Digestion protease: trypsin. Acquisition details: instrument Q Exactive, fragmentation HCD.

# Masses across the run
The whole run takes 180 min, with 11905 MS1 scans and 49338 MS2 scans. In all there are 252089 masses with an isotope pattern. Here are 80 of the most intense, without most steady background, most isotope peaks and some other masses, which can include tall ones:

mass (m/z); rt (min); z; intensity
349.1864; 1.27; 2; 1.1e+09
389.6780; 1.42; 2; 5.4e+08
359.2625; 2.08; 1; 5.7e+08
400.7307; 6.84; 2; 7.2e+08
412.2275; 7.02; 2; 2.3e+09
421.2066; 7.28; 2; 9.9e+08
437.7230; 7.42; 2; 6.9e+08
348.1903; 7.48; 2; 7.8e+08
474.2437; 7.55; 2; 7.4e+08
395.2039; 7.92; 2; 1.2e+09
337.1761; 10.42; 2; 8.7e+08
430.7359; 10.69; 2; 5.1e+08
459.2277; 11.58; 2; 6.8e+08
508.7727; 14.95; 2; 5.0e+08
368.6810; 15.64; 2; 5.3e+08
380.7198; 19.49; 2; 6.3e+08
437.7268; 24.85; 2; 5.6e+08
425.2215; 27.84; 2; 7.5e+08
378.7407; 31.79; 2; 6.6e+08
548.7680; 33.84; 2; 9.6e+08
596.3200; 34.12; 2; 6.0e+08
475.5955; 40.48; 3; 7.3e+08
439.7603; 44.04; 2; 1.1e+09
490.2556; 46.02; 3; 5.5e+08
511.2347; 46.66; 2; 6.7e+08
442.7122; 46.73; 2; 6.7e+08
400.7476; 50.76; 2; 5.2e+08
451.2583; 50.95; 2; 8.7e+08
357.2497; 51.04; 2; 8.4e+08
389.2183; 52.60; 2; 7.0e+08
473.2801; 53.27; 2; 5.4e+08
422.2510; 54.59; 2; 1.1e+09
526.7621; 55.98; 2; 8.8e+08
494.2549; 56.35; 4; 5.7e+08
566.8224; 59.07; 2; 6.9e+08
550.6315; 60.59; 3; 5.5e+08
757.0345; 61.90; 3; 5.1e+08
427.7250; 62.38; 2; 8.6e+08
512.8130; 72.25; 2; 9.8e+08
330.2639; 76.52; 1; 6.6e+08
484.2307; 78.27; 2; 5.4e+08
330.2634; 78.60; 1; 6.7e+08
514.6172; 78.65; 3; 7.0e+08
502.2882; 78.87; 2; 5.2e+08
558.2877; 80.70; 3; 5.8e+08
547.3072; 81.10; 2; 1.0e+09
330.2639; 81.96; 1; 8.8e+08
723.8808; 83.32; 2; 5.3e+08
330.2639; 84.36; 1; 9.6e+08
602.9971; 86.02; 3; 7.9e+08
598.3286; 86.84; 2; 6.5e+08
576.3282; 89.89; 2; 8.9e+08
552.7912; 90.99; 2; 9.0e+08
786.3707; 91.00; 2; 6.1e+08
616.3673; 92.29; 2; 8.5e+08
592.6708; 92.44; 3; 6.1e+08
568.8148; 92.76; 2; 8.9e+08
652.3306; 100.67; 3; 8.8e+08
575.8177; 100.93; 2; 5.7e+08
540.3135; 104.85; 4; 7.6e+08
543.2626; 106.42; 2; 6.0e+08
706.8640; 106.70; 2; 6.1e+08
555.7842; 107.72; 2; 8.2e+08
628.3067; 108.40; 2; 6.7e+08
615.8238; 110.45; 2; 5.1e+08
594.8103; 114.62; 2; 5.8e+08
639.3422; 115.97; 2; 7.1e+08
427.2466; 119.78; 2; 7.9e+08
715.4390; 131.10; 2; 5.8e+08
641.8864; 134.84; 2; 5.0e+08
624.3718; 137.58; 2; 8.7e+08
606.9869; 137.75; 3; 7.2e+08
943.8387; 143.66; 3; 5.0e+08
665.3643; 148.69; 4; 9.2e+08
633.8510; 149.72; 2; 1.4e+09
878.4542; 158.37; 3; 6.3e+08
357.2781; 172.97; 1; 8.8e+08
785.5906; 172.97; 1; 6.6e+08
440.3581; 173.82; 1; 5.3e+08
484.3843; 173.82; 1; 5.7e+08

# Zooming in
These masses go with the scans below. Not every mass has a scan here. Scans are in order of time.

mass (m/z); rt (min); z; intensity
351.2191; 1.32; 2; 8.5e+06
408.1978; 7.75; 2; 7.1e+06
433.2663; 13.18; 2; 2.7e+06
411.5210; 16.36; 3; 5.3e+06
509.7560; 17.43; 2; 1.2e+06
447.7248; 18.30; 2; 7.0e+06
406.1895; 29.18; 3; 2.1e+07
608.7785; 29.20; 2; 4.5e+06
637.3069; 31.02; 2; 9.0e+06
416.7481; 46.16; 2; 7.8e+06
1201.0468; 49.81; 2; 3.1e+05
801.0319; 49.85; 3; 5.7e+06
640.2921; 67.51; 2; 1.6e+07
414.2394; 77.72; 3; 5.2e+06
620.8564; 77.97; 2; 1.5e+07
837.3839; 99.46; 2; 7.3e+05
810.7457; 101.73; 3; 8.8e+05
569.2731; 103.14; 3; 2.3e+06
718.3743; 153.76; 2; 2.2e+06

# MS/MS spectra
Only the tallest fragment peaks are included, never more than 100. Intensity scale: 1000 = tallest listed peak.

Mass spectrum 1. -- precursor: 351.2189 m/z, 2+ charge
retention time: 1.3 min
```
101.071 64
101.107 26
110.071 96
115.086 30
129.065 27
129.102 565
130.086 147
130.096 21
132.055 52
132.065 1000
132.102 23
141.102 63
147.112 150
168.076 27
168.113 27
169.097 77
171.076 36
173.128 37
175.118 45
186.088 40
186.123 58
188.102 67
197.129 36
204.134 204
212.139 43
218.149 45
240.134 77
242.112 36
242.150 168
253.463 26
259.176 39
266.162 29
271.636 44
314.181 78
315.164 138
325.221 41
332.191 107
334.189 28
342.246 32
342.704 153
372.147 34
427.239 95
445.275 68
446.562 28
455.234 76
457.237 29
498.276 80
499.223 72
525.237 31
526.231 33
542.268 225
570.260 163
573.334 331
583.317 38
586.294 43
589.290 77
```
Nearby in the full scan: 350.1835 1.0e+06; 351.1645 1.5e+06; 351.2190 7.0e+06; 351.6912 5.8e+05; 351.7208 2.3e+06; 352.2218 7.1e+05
Possible peptides:
1. KGAIQGK (almost certain, 99%)
Fragment matches: 101.071 imm Q, 101.107 a1, 129.102 y1-H2O, 130.086 y1-NH3, 147.112 y1, 168.113 b2-H2O, 169.097 b2-NH3, 186.123 b2, 204.134 y2, 240.134 b3-NH3, 242.150 GAI internal, 314.181 y3-H2O, 315.164 y3-NH3, 332.191 y3, 342.704 parent-NH3^2+, 445.275 y4, 573.334 y6

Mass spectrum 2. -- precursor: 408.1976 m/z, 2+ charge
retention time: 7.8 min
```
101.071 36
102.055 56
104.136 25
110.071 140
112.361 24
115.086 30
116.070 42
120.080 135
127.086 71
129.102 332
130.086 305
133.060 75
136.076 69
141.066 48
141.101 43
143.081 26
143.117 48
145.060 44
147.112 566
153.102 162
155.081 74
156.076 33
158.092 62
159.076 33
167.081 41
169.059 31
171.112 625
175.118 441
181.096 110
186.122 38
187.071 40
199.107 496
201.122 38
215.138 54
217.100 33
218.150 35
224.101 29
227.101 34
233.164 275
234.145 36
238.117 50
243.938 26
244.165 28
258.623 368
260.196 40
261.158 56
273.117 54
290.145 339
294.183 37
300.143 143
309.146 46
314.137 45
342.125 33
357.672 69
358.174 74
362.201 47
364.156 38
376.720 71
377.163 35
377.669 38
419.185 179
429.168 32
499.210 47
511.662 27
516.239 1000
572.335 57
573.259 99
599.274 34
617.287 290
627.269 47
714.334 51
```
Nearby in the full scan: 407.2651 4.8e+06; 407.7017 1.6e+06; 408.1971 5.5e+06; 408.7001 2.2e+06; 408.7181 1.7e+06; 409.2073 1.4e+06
Possible peptides:
1. TPTPEDR (almost certain, 99%)
Fragment matches: 102.055 imm E, 158.092 y1-NH3, 171.112 a2, 175.118 y1, 181.096 b2-H2O, 199.107 b2, 227.101 PE internal, 258.623 y4^2+, 273.117 y2-NH3, 290.145 y2, 300.143 y5-H2O^2+, 309.146 y5^2+, 342.125 PED internal, 357.672 y6^2+, 419.185 y3, 499.210 y4-NH3, 516.239 y4, 599.274 y5-H2O, 617.287 y5, 714.334 y6

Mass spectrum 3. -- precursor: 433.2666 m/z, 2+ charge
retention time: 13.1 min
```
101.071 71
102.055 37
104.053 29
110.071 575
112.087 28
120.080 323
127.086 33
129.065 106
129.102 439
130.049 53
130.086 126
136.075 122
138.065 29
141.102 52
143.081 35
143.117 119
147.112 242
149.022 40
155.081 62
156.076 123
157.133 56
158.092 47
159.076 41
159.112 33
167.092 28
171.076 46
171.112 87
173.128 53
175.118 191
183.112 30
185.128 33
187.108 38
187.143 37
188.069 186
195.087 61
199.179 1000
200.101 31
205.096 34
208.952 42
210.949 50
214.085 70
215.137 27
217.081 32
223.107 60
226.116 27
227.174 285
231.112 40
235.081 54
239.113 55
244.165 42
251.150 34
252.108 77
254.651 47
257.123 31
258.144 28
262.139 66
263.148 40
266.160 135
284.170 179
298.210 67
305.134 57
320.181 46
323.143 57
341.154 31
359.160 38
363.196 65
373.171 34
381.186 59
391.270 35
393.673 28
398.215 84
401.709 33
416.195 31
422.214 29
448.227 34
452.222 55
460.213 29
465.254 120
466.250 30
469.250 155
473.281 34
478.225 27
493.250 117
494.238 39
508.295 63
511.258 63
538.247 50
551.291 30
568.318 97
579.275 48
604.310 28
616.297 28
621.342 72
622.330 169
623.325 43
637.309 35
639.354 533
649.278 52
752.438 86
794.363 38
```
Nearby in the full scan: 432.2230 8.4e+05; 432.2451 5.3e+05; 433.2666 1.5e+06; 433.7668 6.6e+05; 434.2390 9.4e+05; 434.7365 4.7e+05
Possible peptides:
1. IIAVANHK (almost certain, 99%)
Fragment matches: 110.071 imm H, 129.102 y1-H2O, 130.086 y1-NH3, 143.117 AV-CO internal, 147.112 y1, 157.133 IA-CO internal, 171.112 AV internal, 185.128 IA internal, 199.179 a2, 227.174 b2, 252.108 NH internal, 266.160 y2-H2O, 284.170 y2, 298.210 b3, 320.181 y6^2+, 323.143 ANH internal, 381.186 y3-NH3, 398.215 y3, 422.214 VANH internal, 452.222 y4-NH3, 469.250 y4, 551.291 y5-NH3, 568.318 y5, 622.330 y6-NH3, 639.354 y6, 752.438 y7

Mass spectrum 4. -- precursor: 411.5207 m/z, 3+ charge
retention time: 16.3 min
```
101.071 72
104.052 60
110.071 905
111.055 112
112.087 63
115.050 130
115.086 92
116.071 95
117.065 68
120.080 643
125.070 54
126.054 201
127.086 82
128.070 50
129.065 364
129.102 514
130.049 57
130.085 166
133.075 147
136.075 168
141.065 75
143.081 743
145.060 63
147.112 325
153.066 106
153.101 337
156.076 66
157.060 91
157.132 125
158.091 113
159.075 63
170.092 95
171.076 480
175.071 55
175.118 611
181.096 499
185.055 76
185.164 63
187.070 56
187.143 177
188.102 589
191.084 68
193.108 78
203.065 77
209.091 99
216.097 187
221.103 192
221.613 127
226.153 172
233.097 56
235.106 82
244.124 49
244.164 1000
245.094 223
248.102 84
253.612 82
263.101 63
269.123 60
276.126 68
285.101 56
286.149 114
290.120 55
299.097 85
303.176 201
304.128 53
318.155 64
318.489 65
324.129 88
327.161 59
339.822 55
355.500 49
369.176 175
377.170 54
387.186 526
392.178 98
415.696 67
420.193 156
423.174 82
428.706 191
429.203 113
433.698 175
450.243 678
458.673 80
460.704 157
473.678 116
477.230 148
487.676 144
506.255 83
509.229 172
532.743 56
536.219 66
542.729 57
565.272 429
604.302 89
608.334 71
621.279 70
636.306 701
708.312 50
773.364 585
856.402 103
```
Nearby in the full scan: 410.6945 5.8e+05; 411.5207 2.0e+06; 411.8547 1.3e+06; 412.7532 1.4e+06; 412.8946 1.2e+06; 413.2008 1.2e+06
Possible peptides:
1. NTPM[Oxidation]HADFQR (almost certain, 99%)
Fragment matches: 101.071 imm Q, 104.052 imm M, 110.071 imm H, 112.087 imm R-NH3, 120.080 imm F, 158.091 y1-NH3, 175.118 y1, 188.102 a2, 216.097 b2, 286.149 y2-NH3, 290.120 b5-H2O^2+, 303.176 y2, 324.129 HAD internal, 339.822 y8^3+, 387.186 y6^2+, 428.706 y7-CH4SO^2+, 450.243 y3, 460.704 y7^2+, 477.230 y8-CH4SO^2+, 509.229 y8^2+, 565.272 y4, 636.306 y5, 773.364 y6, 856.402 y7-CH4SO

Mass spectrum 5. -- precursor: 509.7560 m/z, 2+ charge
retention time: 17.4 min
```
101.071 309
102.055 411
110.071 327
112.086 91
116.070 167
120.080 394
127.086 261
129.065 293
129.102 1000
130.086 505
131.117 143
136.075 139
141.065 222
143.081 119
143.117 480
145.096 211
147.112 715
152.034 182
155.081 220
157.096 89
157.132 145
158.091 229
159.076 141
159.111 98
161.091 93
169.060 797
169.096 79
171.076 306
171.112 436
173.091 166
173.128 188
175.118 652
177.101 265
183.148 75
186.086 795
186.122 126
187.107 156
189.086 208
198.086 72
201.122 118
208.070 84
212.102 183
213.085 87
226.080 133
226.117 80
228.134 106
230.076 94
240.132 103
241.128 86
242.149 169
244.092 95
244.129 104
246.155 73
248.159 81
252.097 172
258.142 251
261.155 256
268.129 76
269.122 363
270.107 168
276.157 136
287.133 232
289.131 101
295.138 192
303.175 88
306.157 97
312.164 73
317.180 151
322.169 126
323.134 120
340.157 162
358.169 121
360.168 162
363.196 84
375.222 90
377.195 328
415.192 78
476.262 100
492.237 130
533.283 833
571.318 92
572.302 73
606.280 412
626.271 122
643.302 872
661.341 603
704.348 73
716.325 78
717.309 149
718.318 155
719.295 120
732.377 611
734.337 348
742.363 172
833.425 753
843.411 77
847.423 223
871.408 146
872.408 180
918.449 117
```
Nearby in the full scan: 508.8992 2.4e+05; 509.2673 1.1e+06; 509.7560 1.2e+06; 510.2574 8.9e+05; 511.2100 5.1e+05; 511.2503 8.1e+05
Possible peptides:
1. GQTAQGVAMR (almost certain, 99%)
Fragment matches: 101.071 imm Q, 112.086 imm R-NH3, 158.091 a2, 169.060 b2-NH3, 175.118 y1, 186.086 b2, 228.134 GVA internal, 269.122 b3-H2O, 270.107 b3-NH3, 287.133 b3, 289.131 y2-NH3, 306.157 y2, 340.157 b4-H2O, 358.169 b4, 360.168 y3-NH3, 377.195 y3, 476.262 y4, 533.283 y5, 661.341 y6, 732.377 y7, 833.425 y8

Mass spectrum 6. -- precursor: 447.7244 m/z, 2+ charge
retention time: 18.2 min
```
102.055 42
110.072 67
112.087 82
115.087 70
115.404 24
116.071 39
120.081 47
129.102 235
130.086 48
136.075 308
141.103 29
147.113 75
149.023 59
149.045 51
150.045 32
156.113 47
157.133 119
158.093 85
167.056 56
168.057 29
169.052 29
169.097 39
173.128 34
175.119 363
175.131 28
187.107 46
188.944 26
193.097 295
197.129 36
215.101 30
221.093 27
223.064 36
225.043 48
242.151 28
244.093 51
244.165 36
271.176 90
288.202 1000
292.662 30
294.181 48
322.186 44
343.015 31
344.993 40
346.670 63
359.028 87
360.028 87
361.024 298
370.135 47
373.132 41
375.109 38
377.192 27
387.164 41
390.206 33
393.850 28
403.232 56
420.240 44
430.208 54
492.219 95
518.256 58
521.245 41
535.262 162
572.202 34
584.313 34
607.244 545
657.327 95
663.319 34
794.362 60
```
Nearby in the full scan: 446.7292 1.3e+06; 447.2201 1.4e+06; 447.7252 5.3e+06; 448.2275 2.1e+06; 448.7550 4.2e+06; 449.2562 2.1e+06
Possible peptides:
1. GYRDDLR (highly likely, 95%)
Fragment matches: 112.087 imm R-NH3, 136.075 imm Y, 158.093 y1-NH3, 175.119 y1, 193.097 a2, 221.093 b2, 271.176 y2-NH3, 288.202 y2, 377.192 b3, 387.164 RDD internal, 403.232 y3, 492.219 b4, 518.256 y4, 607.244 b5, 657.327 y5-NH3

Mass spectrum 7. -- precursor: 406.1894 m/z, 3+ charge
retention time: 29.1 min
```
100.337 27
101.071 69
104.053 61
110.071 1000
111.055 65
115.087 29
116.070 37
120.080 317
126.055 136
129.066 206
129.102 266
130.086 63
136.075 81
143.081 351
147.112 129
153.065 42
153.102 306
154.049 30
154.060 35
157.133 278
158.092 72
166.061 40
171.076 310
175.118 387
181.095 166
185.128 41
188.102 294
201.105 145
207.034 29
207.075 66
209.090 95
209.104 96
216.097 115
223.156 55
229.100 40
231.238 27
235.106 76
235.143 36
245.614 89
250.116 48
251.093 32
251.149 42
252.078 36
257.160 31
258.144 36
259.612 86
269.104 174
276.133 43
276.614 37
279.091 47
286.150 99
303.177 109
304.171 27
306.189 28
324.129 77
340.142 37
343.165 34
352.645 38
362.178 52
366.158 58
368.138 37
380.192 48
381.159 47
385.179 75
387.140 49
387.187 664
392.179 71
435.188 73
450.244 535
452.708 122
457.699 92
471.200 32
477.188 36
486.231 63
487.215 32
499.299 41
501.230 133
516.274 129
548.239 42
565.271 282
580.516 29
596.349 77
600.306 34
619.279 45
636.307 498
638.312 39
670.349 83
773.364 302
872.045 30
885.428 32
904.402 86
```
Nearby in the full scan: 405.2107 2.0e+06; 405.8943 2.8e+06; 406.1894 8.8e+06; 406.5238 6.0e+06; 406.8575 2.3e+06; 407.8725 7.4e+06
Relative to scan 4, this peptide measures about 15.99 Da lighter. The peaks in common include that scan's b2, y1, y2, y3, y4, y5, y6 and y6^2+. Moved by the same mass, divided by the ion's charge: scan 4's y7^2+ to 452.708, y8^2+ to 501.230.
Possible peptides:
1. NTPMHADFQR (almost certain, 99%)
Fragment matches: 101.071 imm Q, 104.053 imm M, 110.071 imm H, 120.080 imm F, 158.092 y1-NH3, 175.118 y1, 188.102 a2, 201.105 PM-CO internal, 209.104 HA internal, 216.097 b2, 229.100 PM internal, 269.104 MH internal, 276.133 FQ internal, 286.150 y2-NH3, 303.177 y2, 324.129 HAD internal, 340.142 MHA internal, 366.158 PMH internal, 387.187 y6^2+, 450.244 y3, 452.708 y7^2+, 471.200 HADF internal, 501.230 y8^2+, 548.239 y4-NH3, 565.271 y4, 619.279 y5-NH3, 636.307 y5, 773.364 y6, 904.402 y7

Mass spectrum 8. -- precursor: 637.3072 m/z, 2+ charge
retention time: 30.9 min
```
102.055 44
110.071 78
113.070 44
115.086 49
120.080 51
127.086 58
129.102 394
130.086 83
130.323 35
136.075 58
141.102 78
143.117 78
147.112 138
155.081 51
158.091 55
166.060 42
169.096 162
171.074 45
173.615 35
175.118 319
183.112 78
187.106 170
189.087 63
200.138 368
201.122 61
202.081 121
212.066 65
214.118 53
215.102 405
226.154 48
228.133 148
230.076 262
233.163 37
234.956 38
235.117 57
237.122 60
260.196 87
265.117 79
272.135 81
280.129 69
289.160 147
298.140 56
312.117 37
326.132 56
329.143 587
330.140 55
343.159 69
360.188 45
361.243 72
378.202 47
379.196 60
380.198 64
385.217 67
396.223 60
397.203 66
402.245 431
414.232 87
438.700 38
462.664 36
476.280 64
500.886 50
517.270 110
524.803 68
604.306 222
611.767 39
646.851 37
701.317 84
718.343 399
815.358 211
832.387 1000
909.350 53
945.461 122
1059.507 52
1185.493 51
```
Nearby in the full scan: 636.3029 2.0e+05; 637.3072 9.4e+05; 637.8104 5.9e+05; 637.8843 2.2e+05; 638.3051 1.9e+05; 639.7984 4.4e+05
Possible peptides:
1. VDNINNSDLNR (almost certain, 99%)
Fragment matches: 158.091 y1-NH3, 175.118 y1, 187.106 a2, 200.138 NI-CO internal, 202.081 NS internal, 215.102 b2, 228.133 NI internal, 230.076 DN internal, 272.135 y2-NH3, 289.160 y2, 312.117 b3-NH3, 329.143 b3, 343.159 DNI internal, 385.217 y3-NH3, 402.245 y3, 517.270 y4, 604.306 y5, 701.317 y6-NH3, 718.343 y6, 815.358 y7-NH3, 832.387 y7, 945.461 y8, 1059.507 y9

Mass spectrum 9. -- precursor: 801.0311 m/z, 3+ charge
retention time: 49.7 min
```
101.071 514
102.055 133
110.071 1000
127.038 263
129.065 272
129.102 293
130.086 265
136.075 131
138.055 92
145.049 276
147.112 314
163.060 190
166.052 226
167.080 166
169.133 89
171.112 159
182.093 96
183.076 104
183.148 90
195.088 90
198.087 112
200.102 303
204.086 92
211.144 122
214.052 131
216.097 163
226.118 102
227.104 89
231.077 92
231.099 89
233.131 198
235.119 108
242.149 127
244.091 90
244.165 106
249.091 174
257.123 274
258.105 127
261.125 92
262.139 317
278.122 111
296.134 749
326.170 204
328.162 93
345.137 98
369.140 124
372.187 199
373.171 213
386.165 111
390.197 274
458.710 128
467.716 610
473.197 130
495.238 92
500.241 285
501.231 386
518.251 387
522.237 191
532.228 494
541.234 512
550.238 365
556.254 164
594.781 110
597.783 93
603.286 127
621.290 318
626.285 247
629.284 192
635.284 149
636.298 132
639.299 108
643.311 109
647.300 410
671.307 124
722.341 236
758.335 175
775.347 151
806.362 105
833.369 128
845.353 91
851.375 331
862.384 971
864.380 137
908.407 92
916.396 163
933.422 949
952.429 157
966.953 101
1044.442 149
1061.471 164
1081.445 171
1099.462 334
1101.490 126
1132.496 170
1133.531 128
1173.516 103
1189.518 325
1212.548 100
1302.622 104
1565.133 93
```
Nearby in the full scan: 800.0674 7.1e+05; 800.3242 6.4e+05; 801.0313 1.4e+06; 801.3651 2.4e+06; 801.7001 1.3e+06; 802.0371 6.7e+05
Possible peptides:
1. TGHPLDTETM[Oxidation]IGAQASQEQQDK (almost certain, 99%)
Fragment matches: 101.071 imm Q, 102.055 imm E, 110.071 imm H, 129.065 GA internal, 129.102 y1-H2O, 130.086 y1-NH3, 147.112 y1, 171.112 IG internal, 183.148 PL-CO internal, 195.088 GH internal, 198.087 SQ-H2O internal, 200.102 AQ internal, 211.144 PL internal, 216.097 SQ internal, 231.077 TM[Oxidation]-H2O internal, 233.131 M[Oxidation]I-CO internal, 235.119 HP internal, 242.149 IGA internal, 244.091 QD internal, 249.091 TM[Oxidation] internal, 257.123 QQ internal, 258.105 QE internal, 261.125 M[Oxidation]I internal, 262.139 y2, 278.122 b3-H2O, 296.134 b3, 326.170 PLD internal, 328.162 GAQA internal, 345.137 SQE internal, 372.187 y3-H2O, 373.171 y3-NH3, 386.165 QEQ internal, 390.197 y3, 458.710 y8-NH3^2+, 467.716 b9-H2O^2+, 473.197 SQEQ internal, 500.241 y4-H2O, 501.231 y4-NH3, 518.251 y4, 522.237 y9-H2O^2+, 541.234 b10-H2O^2+, 550.238 b10^2+, 556.254 PLDTE internal, 597.783 b11-H2O^2+, 603.286 b6-H2O, 621.290 b6, 626.285 b12-H2O^2+, 629.284 y5-H2O, 635.284 b12^2+, 643.311 y12-NH3^2+, 647.300 y5, 722.341 b7, 758.335 y6-NH3, 775.347 y6, 833.369 b8-H2O, 845.353 y7-NH3, 851.375 b8, 862.384 y7, 916.396 y8-NH3, 933.422 y8, 952.429 b9, 1044.442 y9-NH3, 1061.471 y9, 1081.445 b10-H2O, 1099.462 b10, 1132.496 y10, 1189.518 y11, 1212.548 b11, 1302.622 y12

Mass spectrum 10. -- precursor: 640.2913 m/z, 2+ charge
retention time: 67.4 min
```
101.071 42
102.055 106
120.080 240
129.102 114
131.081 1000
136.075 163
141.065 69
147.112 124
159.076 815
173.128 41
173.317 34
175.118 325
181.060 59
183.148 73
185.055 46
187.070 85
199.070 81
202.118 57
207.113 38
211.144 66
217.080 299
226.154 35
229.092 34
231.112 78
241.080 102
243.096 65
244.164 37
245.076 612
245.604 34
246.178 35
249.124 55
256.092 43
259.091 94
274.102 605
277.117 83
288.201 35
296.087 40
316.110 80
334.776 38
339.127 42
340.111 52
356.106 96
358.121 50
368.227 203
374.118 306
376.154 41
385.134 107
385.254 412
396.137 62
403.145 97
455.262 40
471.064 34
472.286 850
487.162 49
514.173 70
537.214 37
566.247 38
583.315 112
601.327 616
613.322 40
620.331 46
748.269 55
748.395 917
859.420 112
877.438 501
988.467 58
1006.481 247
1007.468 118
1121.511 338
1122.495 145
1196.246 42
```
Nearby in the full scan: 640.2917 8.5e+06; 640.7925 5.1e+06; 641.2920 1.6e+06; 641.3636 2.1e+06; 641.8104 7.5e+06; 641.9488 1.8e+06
Possible peptides:
1. SADEEFESPLR (almost certain, 99%)
Fragment matches: 102.055 imm E, 120.080 imm F, 131.081 a2, 141.065 b2-H2O, 159.076 b2, 175.118 y1, 183.148 PL-CO internal, 187.070 AD internal, 199.070 ES-H2O internal, 211.144 PL internal, 217.080 ES internal, 241.080 EE-H2O internal, 245.076 DE internal, 249.124 EF-CO internal, 256.092 b3-H2O, 259.091 EE internal, 274.102 b3, 277.117 EF internal, 288.201 y2, 316.110 ADE internal, 356.106 DEE-H2O internal, 368.227 y3-NH3, 374.118 DEE internal, 385.134 b4-H2O, 385.254 y3, 403.145 b4, 455.262 y4-NH3, 472.286 y4, 514.173 b5-H2O, 583.315 y5-H2O, 601.327 y5, 748.395 y6, 859.420 y7-H2O, 877.438 y7, 988.467 y8-H2O, 1006.481 y8, 1121.511 y9

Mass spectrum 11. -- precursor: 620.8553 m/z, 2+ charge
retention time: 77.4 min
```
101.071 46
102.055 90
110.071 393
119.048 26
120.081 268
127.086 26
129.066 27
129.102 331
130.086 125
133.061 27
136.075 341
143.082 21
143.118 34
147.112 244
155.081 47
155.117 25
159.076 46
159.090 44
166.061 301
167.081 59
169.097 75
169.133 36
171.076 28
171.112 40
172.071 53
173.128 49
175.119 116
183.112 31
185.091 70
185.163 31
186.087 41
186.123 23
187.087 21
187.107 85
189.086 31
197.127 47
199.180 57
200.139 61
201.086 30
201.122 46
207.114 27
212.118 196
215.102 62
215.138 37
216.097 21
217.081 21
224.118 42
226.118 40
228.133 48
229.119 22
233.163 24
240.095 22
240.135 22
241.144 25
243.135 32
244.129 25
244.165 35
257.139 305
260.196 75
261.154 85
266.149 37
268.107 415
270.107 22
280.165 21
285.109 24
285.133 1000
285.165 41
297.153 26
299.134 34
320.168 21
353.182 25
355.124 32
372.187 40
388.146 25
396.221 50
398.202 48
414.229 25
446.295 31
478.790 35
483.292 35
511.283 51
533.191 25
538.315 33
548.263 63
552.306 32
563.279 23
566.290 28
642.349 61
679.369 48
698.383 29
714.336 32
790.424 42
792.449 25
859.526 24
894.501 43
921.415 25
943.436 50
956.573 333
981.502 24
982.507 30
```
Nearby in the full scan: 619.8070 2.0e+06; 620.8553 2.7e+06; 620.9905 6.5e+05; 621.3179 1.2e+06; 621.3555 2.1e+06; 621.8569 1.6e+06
Possible peptides:
1. FHPSVNLSVLK (highly likely, 95%)
Fragment matches: 110.071 imm H, 120.081 imm F, 129.102 y1-H2O, 130.086 y1-NH3, 147.112 y1, 257.139 a2, 260.196 y2, 285.133 b2, 398.202 PSVN internal, 446.295 y4, 478.790 y9^2+, 511.283 PSVNL internal, 538.315 y10-H2O^2+, 859.526 y8, 956.573 y9

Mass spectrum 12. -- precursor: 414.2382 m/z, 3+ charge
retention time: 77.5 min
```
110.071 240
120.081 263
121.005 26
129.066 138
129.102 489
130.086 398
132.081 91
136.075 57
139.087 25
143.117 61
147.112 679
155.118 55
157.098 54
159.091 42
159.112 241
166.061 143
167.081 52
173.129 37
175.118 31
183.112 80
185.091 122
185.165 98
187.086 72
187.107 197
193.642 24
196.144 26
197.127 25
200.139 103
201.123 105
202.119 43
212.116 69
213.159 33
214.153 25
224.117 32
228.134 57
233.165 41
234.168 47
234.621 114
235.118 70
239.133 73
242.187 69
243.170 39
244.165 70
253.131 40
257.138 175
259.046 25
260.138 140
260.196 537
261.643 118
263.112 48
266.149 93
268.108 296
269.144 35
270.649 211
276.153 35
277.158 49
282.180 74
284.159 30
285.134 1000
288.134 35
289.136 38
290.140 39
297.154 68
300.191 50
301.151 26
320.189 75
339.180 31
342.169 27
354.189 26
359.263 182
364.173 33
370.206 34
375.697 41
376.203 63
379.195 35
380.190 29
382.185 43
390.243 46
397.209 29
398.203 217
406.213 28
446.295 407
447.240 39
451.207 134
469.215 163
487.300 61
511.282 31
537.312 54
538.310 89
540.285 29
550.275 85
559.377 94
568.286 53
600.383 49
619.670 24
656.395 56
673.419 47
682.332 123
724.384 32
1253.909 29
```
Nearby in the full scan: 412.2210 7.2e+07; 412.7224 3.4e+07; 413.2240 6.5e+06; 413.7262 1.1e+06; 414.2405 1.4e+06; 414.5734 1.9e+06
The same neutral mass as scan 11, at another charge and at about the same time. Recurring here: scan 11's b2, y1, y2 and y4.
Possible peptides:
1. FHPSVNLSVLK (almost certain, 99%)
Fragment matches: 110.071 imm H, 120.081 imm F, 129.102 y1-H2O, 130.086 y1-NH3, 147.112 y1, 157.098 PS-CO internal, 159.112 SV-CO internal, 167.081 PS-H2O internal, 173.129 LS-CO internal, 183.112 LS-H2O internal, 185.091 PS internal, 185.165 VL-CO internal, 187.107 SV internal, 200.139 NL-CO internal, 201.123 LS internal, 213.159 VL internal, 228.134 NL internal, 235.118 HP internal, 242.187 y2-H2O, 243.170 y2-NH3, 257.138 a2, 260.196 y2, 266.149 PSV-H2O internal, 282.180 LSV-H2O internal, 284.159 PSV internal, 285.134 b2, 300.191 LSV internal, 301.151 SVN internal, 354.189 a3, 359.263 y3, 364.173 b3-H2O, 382.185 b3, 398.203 PSVN internal, 446.295 y4, 451.207 b4-H2O, 469.215 b4, 511.282 PSVNL internal, 538.310 y10-H2O^2+, 550.275 b5-H2O, 559.377 y5, 568.286 b5, 656.395 y6-NH3, 673.419 y6, 682.332 b6

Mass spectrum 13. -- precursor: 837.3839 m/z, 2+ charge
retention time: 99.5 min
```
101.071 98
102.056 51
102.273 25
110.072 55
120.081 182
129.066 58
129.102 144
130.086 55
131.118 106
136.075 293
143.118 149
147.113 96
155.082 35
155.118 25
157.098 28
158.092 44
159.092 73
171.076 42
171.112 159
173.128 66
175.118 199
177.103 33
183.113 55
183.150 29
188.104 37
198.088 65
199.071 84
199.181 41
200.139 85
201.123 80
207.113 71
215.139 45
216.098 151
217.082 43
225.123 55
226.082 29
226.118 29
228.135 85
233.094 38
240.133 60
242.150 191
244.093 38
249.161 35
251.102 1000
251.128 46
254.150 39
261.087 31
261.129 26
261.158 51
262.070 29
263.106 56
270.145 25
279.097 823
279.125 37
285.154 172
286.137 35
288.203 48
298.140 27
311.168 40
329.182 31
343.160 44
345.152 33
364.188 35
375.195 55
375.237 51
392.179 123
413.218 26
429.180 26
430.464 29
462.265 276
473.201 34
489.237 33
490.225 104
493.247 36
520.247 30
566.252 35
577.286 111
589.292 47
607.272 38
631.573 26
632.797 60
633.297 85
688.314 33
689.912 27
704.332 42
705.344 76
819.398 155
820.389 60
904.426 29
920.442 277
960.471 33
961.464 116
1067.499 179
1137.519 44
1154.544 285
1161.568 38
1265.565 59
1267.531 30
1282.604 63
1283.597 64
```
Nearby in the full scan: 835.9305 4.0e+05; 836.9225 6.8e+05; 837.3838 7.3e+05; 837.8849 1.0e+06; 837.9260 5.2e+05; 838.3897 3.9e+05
Possible peptides:
1. DYLQSFTNQDSSLR (highly likely, 90%)
Fragment matches: 101.071 imm Q, 120.081 imm F, 136.075 imm Y, 158.092 y1-NH3, 173.128 SL-CO internal, 175.118 y1, 183.113 SL-H2O internal, 188.104 QS-CO internal, 198.088 QS-H2O internal, 201.123 SL internal, 216.098 QS internal, 242.150 LQ internal, 244.093 QD internal, 251.102 a2, 261.087 b2-H2O, 279.097 b2, 288.203 y2, 329.182 LQS internal, 364.188 a3, 375.237 y3, 392.179 b3, 462.265 y4, 520.247 b4, 577.286 y5, 607.272 b5, 632.797 y11-H2O^2+, 633.297 y11-NH3^2+, 688.314 y6-NH3, 705.344 y6, 819.398 y7, 920.442 y8, 1067.499 y9, 1137.519 y10-NH3, 1154.544 y10, 1265.565 y11-NH3, 1282.604 y11, 1283.597 y11 13C

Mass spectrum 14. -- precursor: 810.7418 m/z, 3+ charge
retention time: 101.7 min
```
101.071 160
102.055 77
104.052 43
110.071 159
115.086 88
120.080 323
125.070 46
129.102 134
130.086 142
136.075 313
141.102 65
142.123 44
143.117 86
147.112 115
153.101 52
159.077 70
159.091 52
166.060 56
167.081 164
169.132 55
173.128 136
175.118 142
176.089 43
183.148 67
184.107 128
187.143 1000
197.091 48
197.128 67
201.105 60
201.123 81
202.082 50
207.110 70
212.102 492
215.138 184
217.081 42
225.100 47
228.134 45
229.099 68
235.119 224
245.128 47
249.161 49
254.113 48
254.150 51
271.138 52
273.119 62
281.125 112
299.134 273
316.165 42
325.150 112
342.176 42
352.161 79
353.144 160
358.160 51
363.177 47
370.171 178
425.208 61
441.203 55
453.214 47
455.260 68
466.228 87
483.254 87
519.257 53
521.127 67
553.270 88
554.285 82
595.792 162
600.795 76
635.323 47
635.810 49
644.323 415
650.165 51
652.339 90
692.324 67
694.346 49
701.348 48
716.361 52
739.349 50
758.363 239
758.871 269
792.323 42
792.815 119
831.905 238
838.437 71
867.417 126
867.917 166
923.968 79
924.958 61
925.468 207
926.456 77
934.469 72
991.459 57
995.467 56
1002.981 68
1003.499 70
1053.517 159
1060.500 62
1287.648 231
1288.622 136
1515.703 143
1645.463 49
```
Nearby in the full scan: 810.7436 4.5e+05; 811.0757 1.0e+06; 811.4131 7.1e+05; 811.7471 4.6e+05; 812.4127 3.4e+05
Possible peptides:
1. TIPNSALAFPMPHQSSVVQYSR (almost certain, 99%)
Fragment matches: 101.071 imm Q, 104.052 imm M, 110.071 imm H, 120.080 imm F, 136.075 imm Y, 159.077 SA internal, 175.118 y1, 184.107 PN-CO internal, 187.143 a2, 197.128 b2-H2O, 201.105 PM-CO internal, 202.082 NS internal, 212.102 PN internal, 215.138 b2, 228.134 VQ internal, 229.099 PM internal, 235.119 PH internal, 245.128 y2-NH3, 273.119 NSA internal, 281.125 PNS-H2O internal, 299.134 PNS internal, 316.165 AFP internal, 363.177 PHQ internal, 370.171 PNSA internal, 425.208 y3, 483.254 PNSAL internal, 553.270 y4, 595.792 y10^2+, 635.323 y5-NH3, 635.810 y11-NH3^2+, 644.323 y11^2+, 652.339 y5, 758.363 y13^2+, 758.871 y13^2+ 13C, 831.905 y14^2+, 838.437 y7, 867.417 y15^2+, 867.917 y15^2+ 13C, 923.968 y16^2+, 925.468 y8, 1002.981 y18^2+, 1003.499 b19^2+, 1053.517 y9, 1287.648 y11, 1515.703 y13

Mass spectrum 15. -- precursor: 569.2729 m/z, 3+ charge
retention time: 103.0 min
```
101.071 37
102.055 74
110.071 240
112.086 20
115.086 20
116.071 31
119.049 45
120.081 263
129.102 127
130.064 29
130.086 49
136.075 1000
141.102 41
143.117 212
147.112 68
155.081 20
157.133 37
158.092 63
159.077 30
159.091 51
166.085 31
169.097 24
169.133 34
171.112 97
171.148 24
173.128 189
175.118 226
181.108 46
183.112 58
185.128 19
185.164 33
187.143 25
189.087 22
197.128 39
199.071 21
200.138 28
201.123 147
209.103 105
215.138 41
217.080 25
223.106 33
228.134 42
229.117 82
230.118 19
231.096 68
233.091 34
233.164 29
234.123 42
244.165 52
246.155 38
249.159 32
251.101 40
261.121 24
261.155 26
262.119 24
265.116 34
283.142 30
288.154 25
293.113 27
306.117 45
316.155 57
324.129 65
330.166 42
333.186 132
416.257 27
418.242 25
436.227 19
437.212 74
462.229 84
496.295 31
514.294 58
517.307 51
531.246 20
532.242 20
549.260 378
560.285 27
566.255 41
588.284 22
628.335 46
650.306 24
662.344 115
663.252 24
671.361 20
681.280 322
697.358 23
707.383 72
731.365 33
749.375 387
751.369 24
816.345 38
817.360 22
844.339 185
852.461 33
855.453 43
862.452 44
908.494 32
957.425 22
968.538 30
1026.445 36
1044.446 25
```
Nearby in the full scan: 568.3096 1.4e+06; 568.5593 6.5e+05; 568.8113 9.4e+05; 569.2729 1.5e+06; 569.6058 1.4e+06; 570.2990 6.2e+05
Possible peptides:
1. HADLEDYLSLSESAR (almost certain, 99%)
Fragment matches: 102.055 imm E, 110.071 imm H, 112.086 imm R-NH3, 136.075 imm Y, 158.092 y1-NH3, 159.077 SA internal, 173.128 LS-CO internal, 175.118 y1, 181.108 a2, 183.112 LS-H2O internal, 189.087 SE-CO internal, 199.071 SE-H2O internal, 201.123 LS internal, 209.103 b2, 217.080 SE internal, 223.106 y4-NH3^2+, 229.117 DL internal, 246.155 y2, 288.154 SLS internal, 306.117 b3-H2O, 324.129 b3, 330.166 LSE internal, 333.186 y3, 437.212 b4, 462.229 y4, 531.246 y5-H2O, 549.260 y5, 566.255 b5, 662.344 y6, 681.280 b6, 731.365 y7-H2O, 749.375 y7, 816.345 a7, 844.339 b7, 862.452 y8, 957.425 b8, 1026.445 b9-H2O

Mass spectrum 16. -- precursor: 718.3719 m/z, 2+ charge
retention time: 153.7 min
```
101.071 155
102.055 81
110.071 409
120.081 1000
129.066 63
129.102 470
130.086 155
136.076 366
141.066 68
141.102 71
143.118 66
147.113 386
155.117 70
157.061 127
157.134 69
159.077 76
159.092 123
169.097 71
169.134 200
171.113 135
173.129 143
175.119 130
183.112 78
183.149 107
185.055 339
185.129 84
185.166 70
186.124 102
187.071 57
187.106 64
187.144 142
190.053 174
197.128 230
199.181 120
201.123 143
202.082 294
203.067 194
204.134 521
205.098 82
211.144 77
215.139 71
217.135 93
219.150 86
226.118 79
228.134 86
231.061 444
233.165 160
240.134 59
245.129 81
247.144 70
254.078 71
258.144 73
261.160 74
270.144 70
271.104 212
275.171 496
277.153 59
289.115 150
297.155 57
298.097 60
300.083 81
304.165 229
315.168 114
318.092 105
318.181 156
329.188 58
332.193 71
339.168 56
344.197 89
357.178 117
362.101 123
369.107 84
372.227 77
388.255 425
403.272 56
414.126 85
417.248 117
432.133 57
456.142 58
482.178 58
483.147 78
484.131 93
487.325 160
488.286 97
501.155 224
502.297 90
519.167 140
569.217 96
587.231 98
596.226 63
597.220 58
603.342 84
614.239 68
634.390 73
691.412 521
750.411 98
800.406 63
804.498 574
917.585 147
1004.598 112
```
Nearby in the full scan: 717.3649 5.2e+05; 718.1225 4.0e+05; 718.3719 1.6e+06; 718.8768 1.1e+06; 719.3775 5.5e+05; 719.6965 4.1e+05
Possible peptides:
1. DDSNSILGFVLAGK (almost certain, 99%)
Fragment matches: 101.071 AG-CO internal, 120.081 imm F, 129.066 AG internal, 129.102 y1-H2O, 130.086 y1-NH3, 143.118 LG-CO internal, 147.113 y1, 157.134 LA-CO internal, 171.113 LG internal, 173.129 SI-CO internal, 183.112 SI-H2O internal, 185.129 LA internal, 186.124 y2-H2O, 187.106 y2-NH3, 201.123 SI internal, 202.082 SN internal, 203.067 a2, 204.134 y2, 205.098 GF internal, 219.150 FV-CO internal, 231.061 b2, 247.144 FV internal, 258.144 y3-NH3, 271.104 SNS-H2O internal, 275.171 y3, 289.115 SNS internal, 297.155 NSI-H2O internal, 300.083 b3-H2O, 304.165 GFV internal, 315.168 NSI internal, 318.092 b3, 318.181 LGF internal, 388.255 y4, 414.126 b4-H2O, 417.248 LGFV internal, 432.133 b4, 487.325 y5, 501.155 b5-H2O, 519.167 b5, 603.342 y12^2+, 614.239 b6-H2O, 634.390 y6, 691.412 y7, 804.498 y8, 917.585 y9, 1004.598 y10

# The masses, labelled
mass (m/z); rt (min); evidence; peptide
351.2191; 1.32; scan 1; KGAIQGK
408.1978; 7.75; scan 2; TPTPEDR
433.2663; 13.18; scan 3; IIAVANHK
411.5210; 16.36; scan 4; NTPM[Oxidation]HADFQR
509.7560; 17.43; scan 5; GQTAQGVAMR
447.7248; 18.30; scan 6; GYRDDLR
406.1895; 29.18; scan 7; NTPMHADFQR
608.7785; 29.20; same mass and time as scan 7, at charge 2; NTPMHADFQR
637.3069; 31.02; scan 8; VDNINNSDLNR
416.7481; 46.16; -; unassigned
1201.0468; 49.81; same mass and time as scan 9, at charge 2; TGHPLDTETM[Oxidation]IGAQASQEQQDK
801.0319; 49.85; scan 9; TGHPLDTETM[Oxidation]IGAQASQEQQDK
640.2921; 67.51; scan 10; SADEEFESPLR
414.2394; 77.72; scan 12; FHPSVNLSVLK
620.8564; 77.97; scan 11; FHPSVNLSVLK
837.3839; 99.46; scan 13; DYLQSFTNQDSSLR
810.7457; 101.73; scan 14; TIPNSALAFPMPHQSSVVQYSR
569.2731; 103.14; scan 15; HADLEDYLSLSESAR
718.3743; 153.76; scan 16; DDSNSILGFVLAGK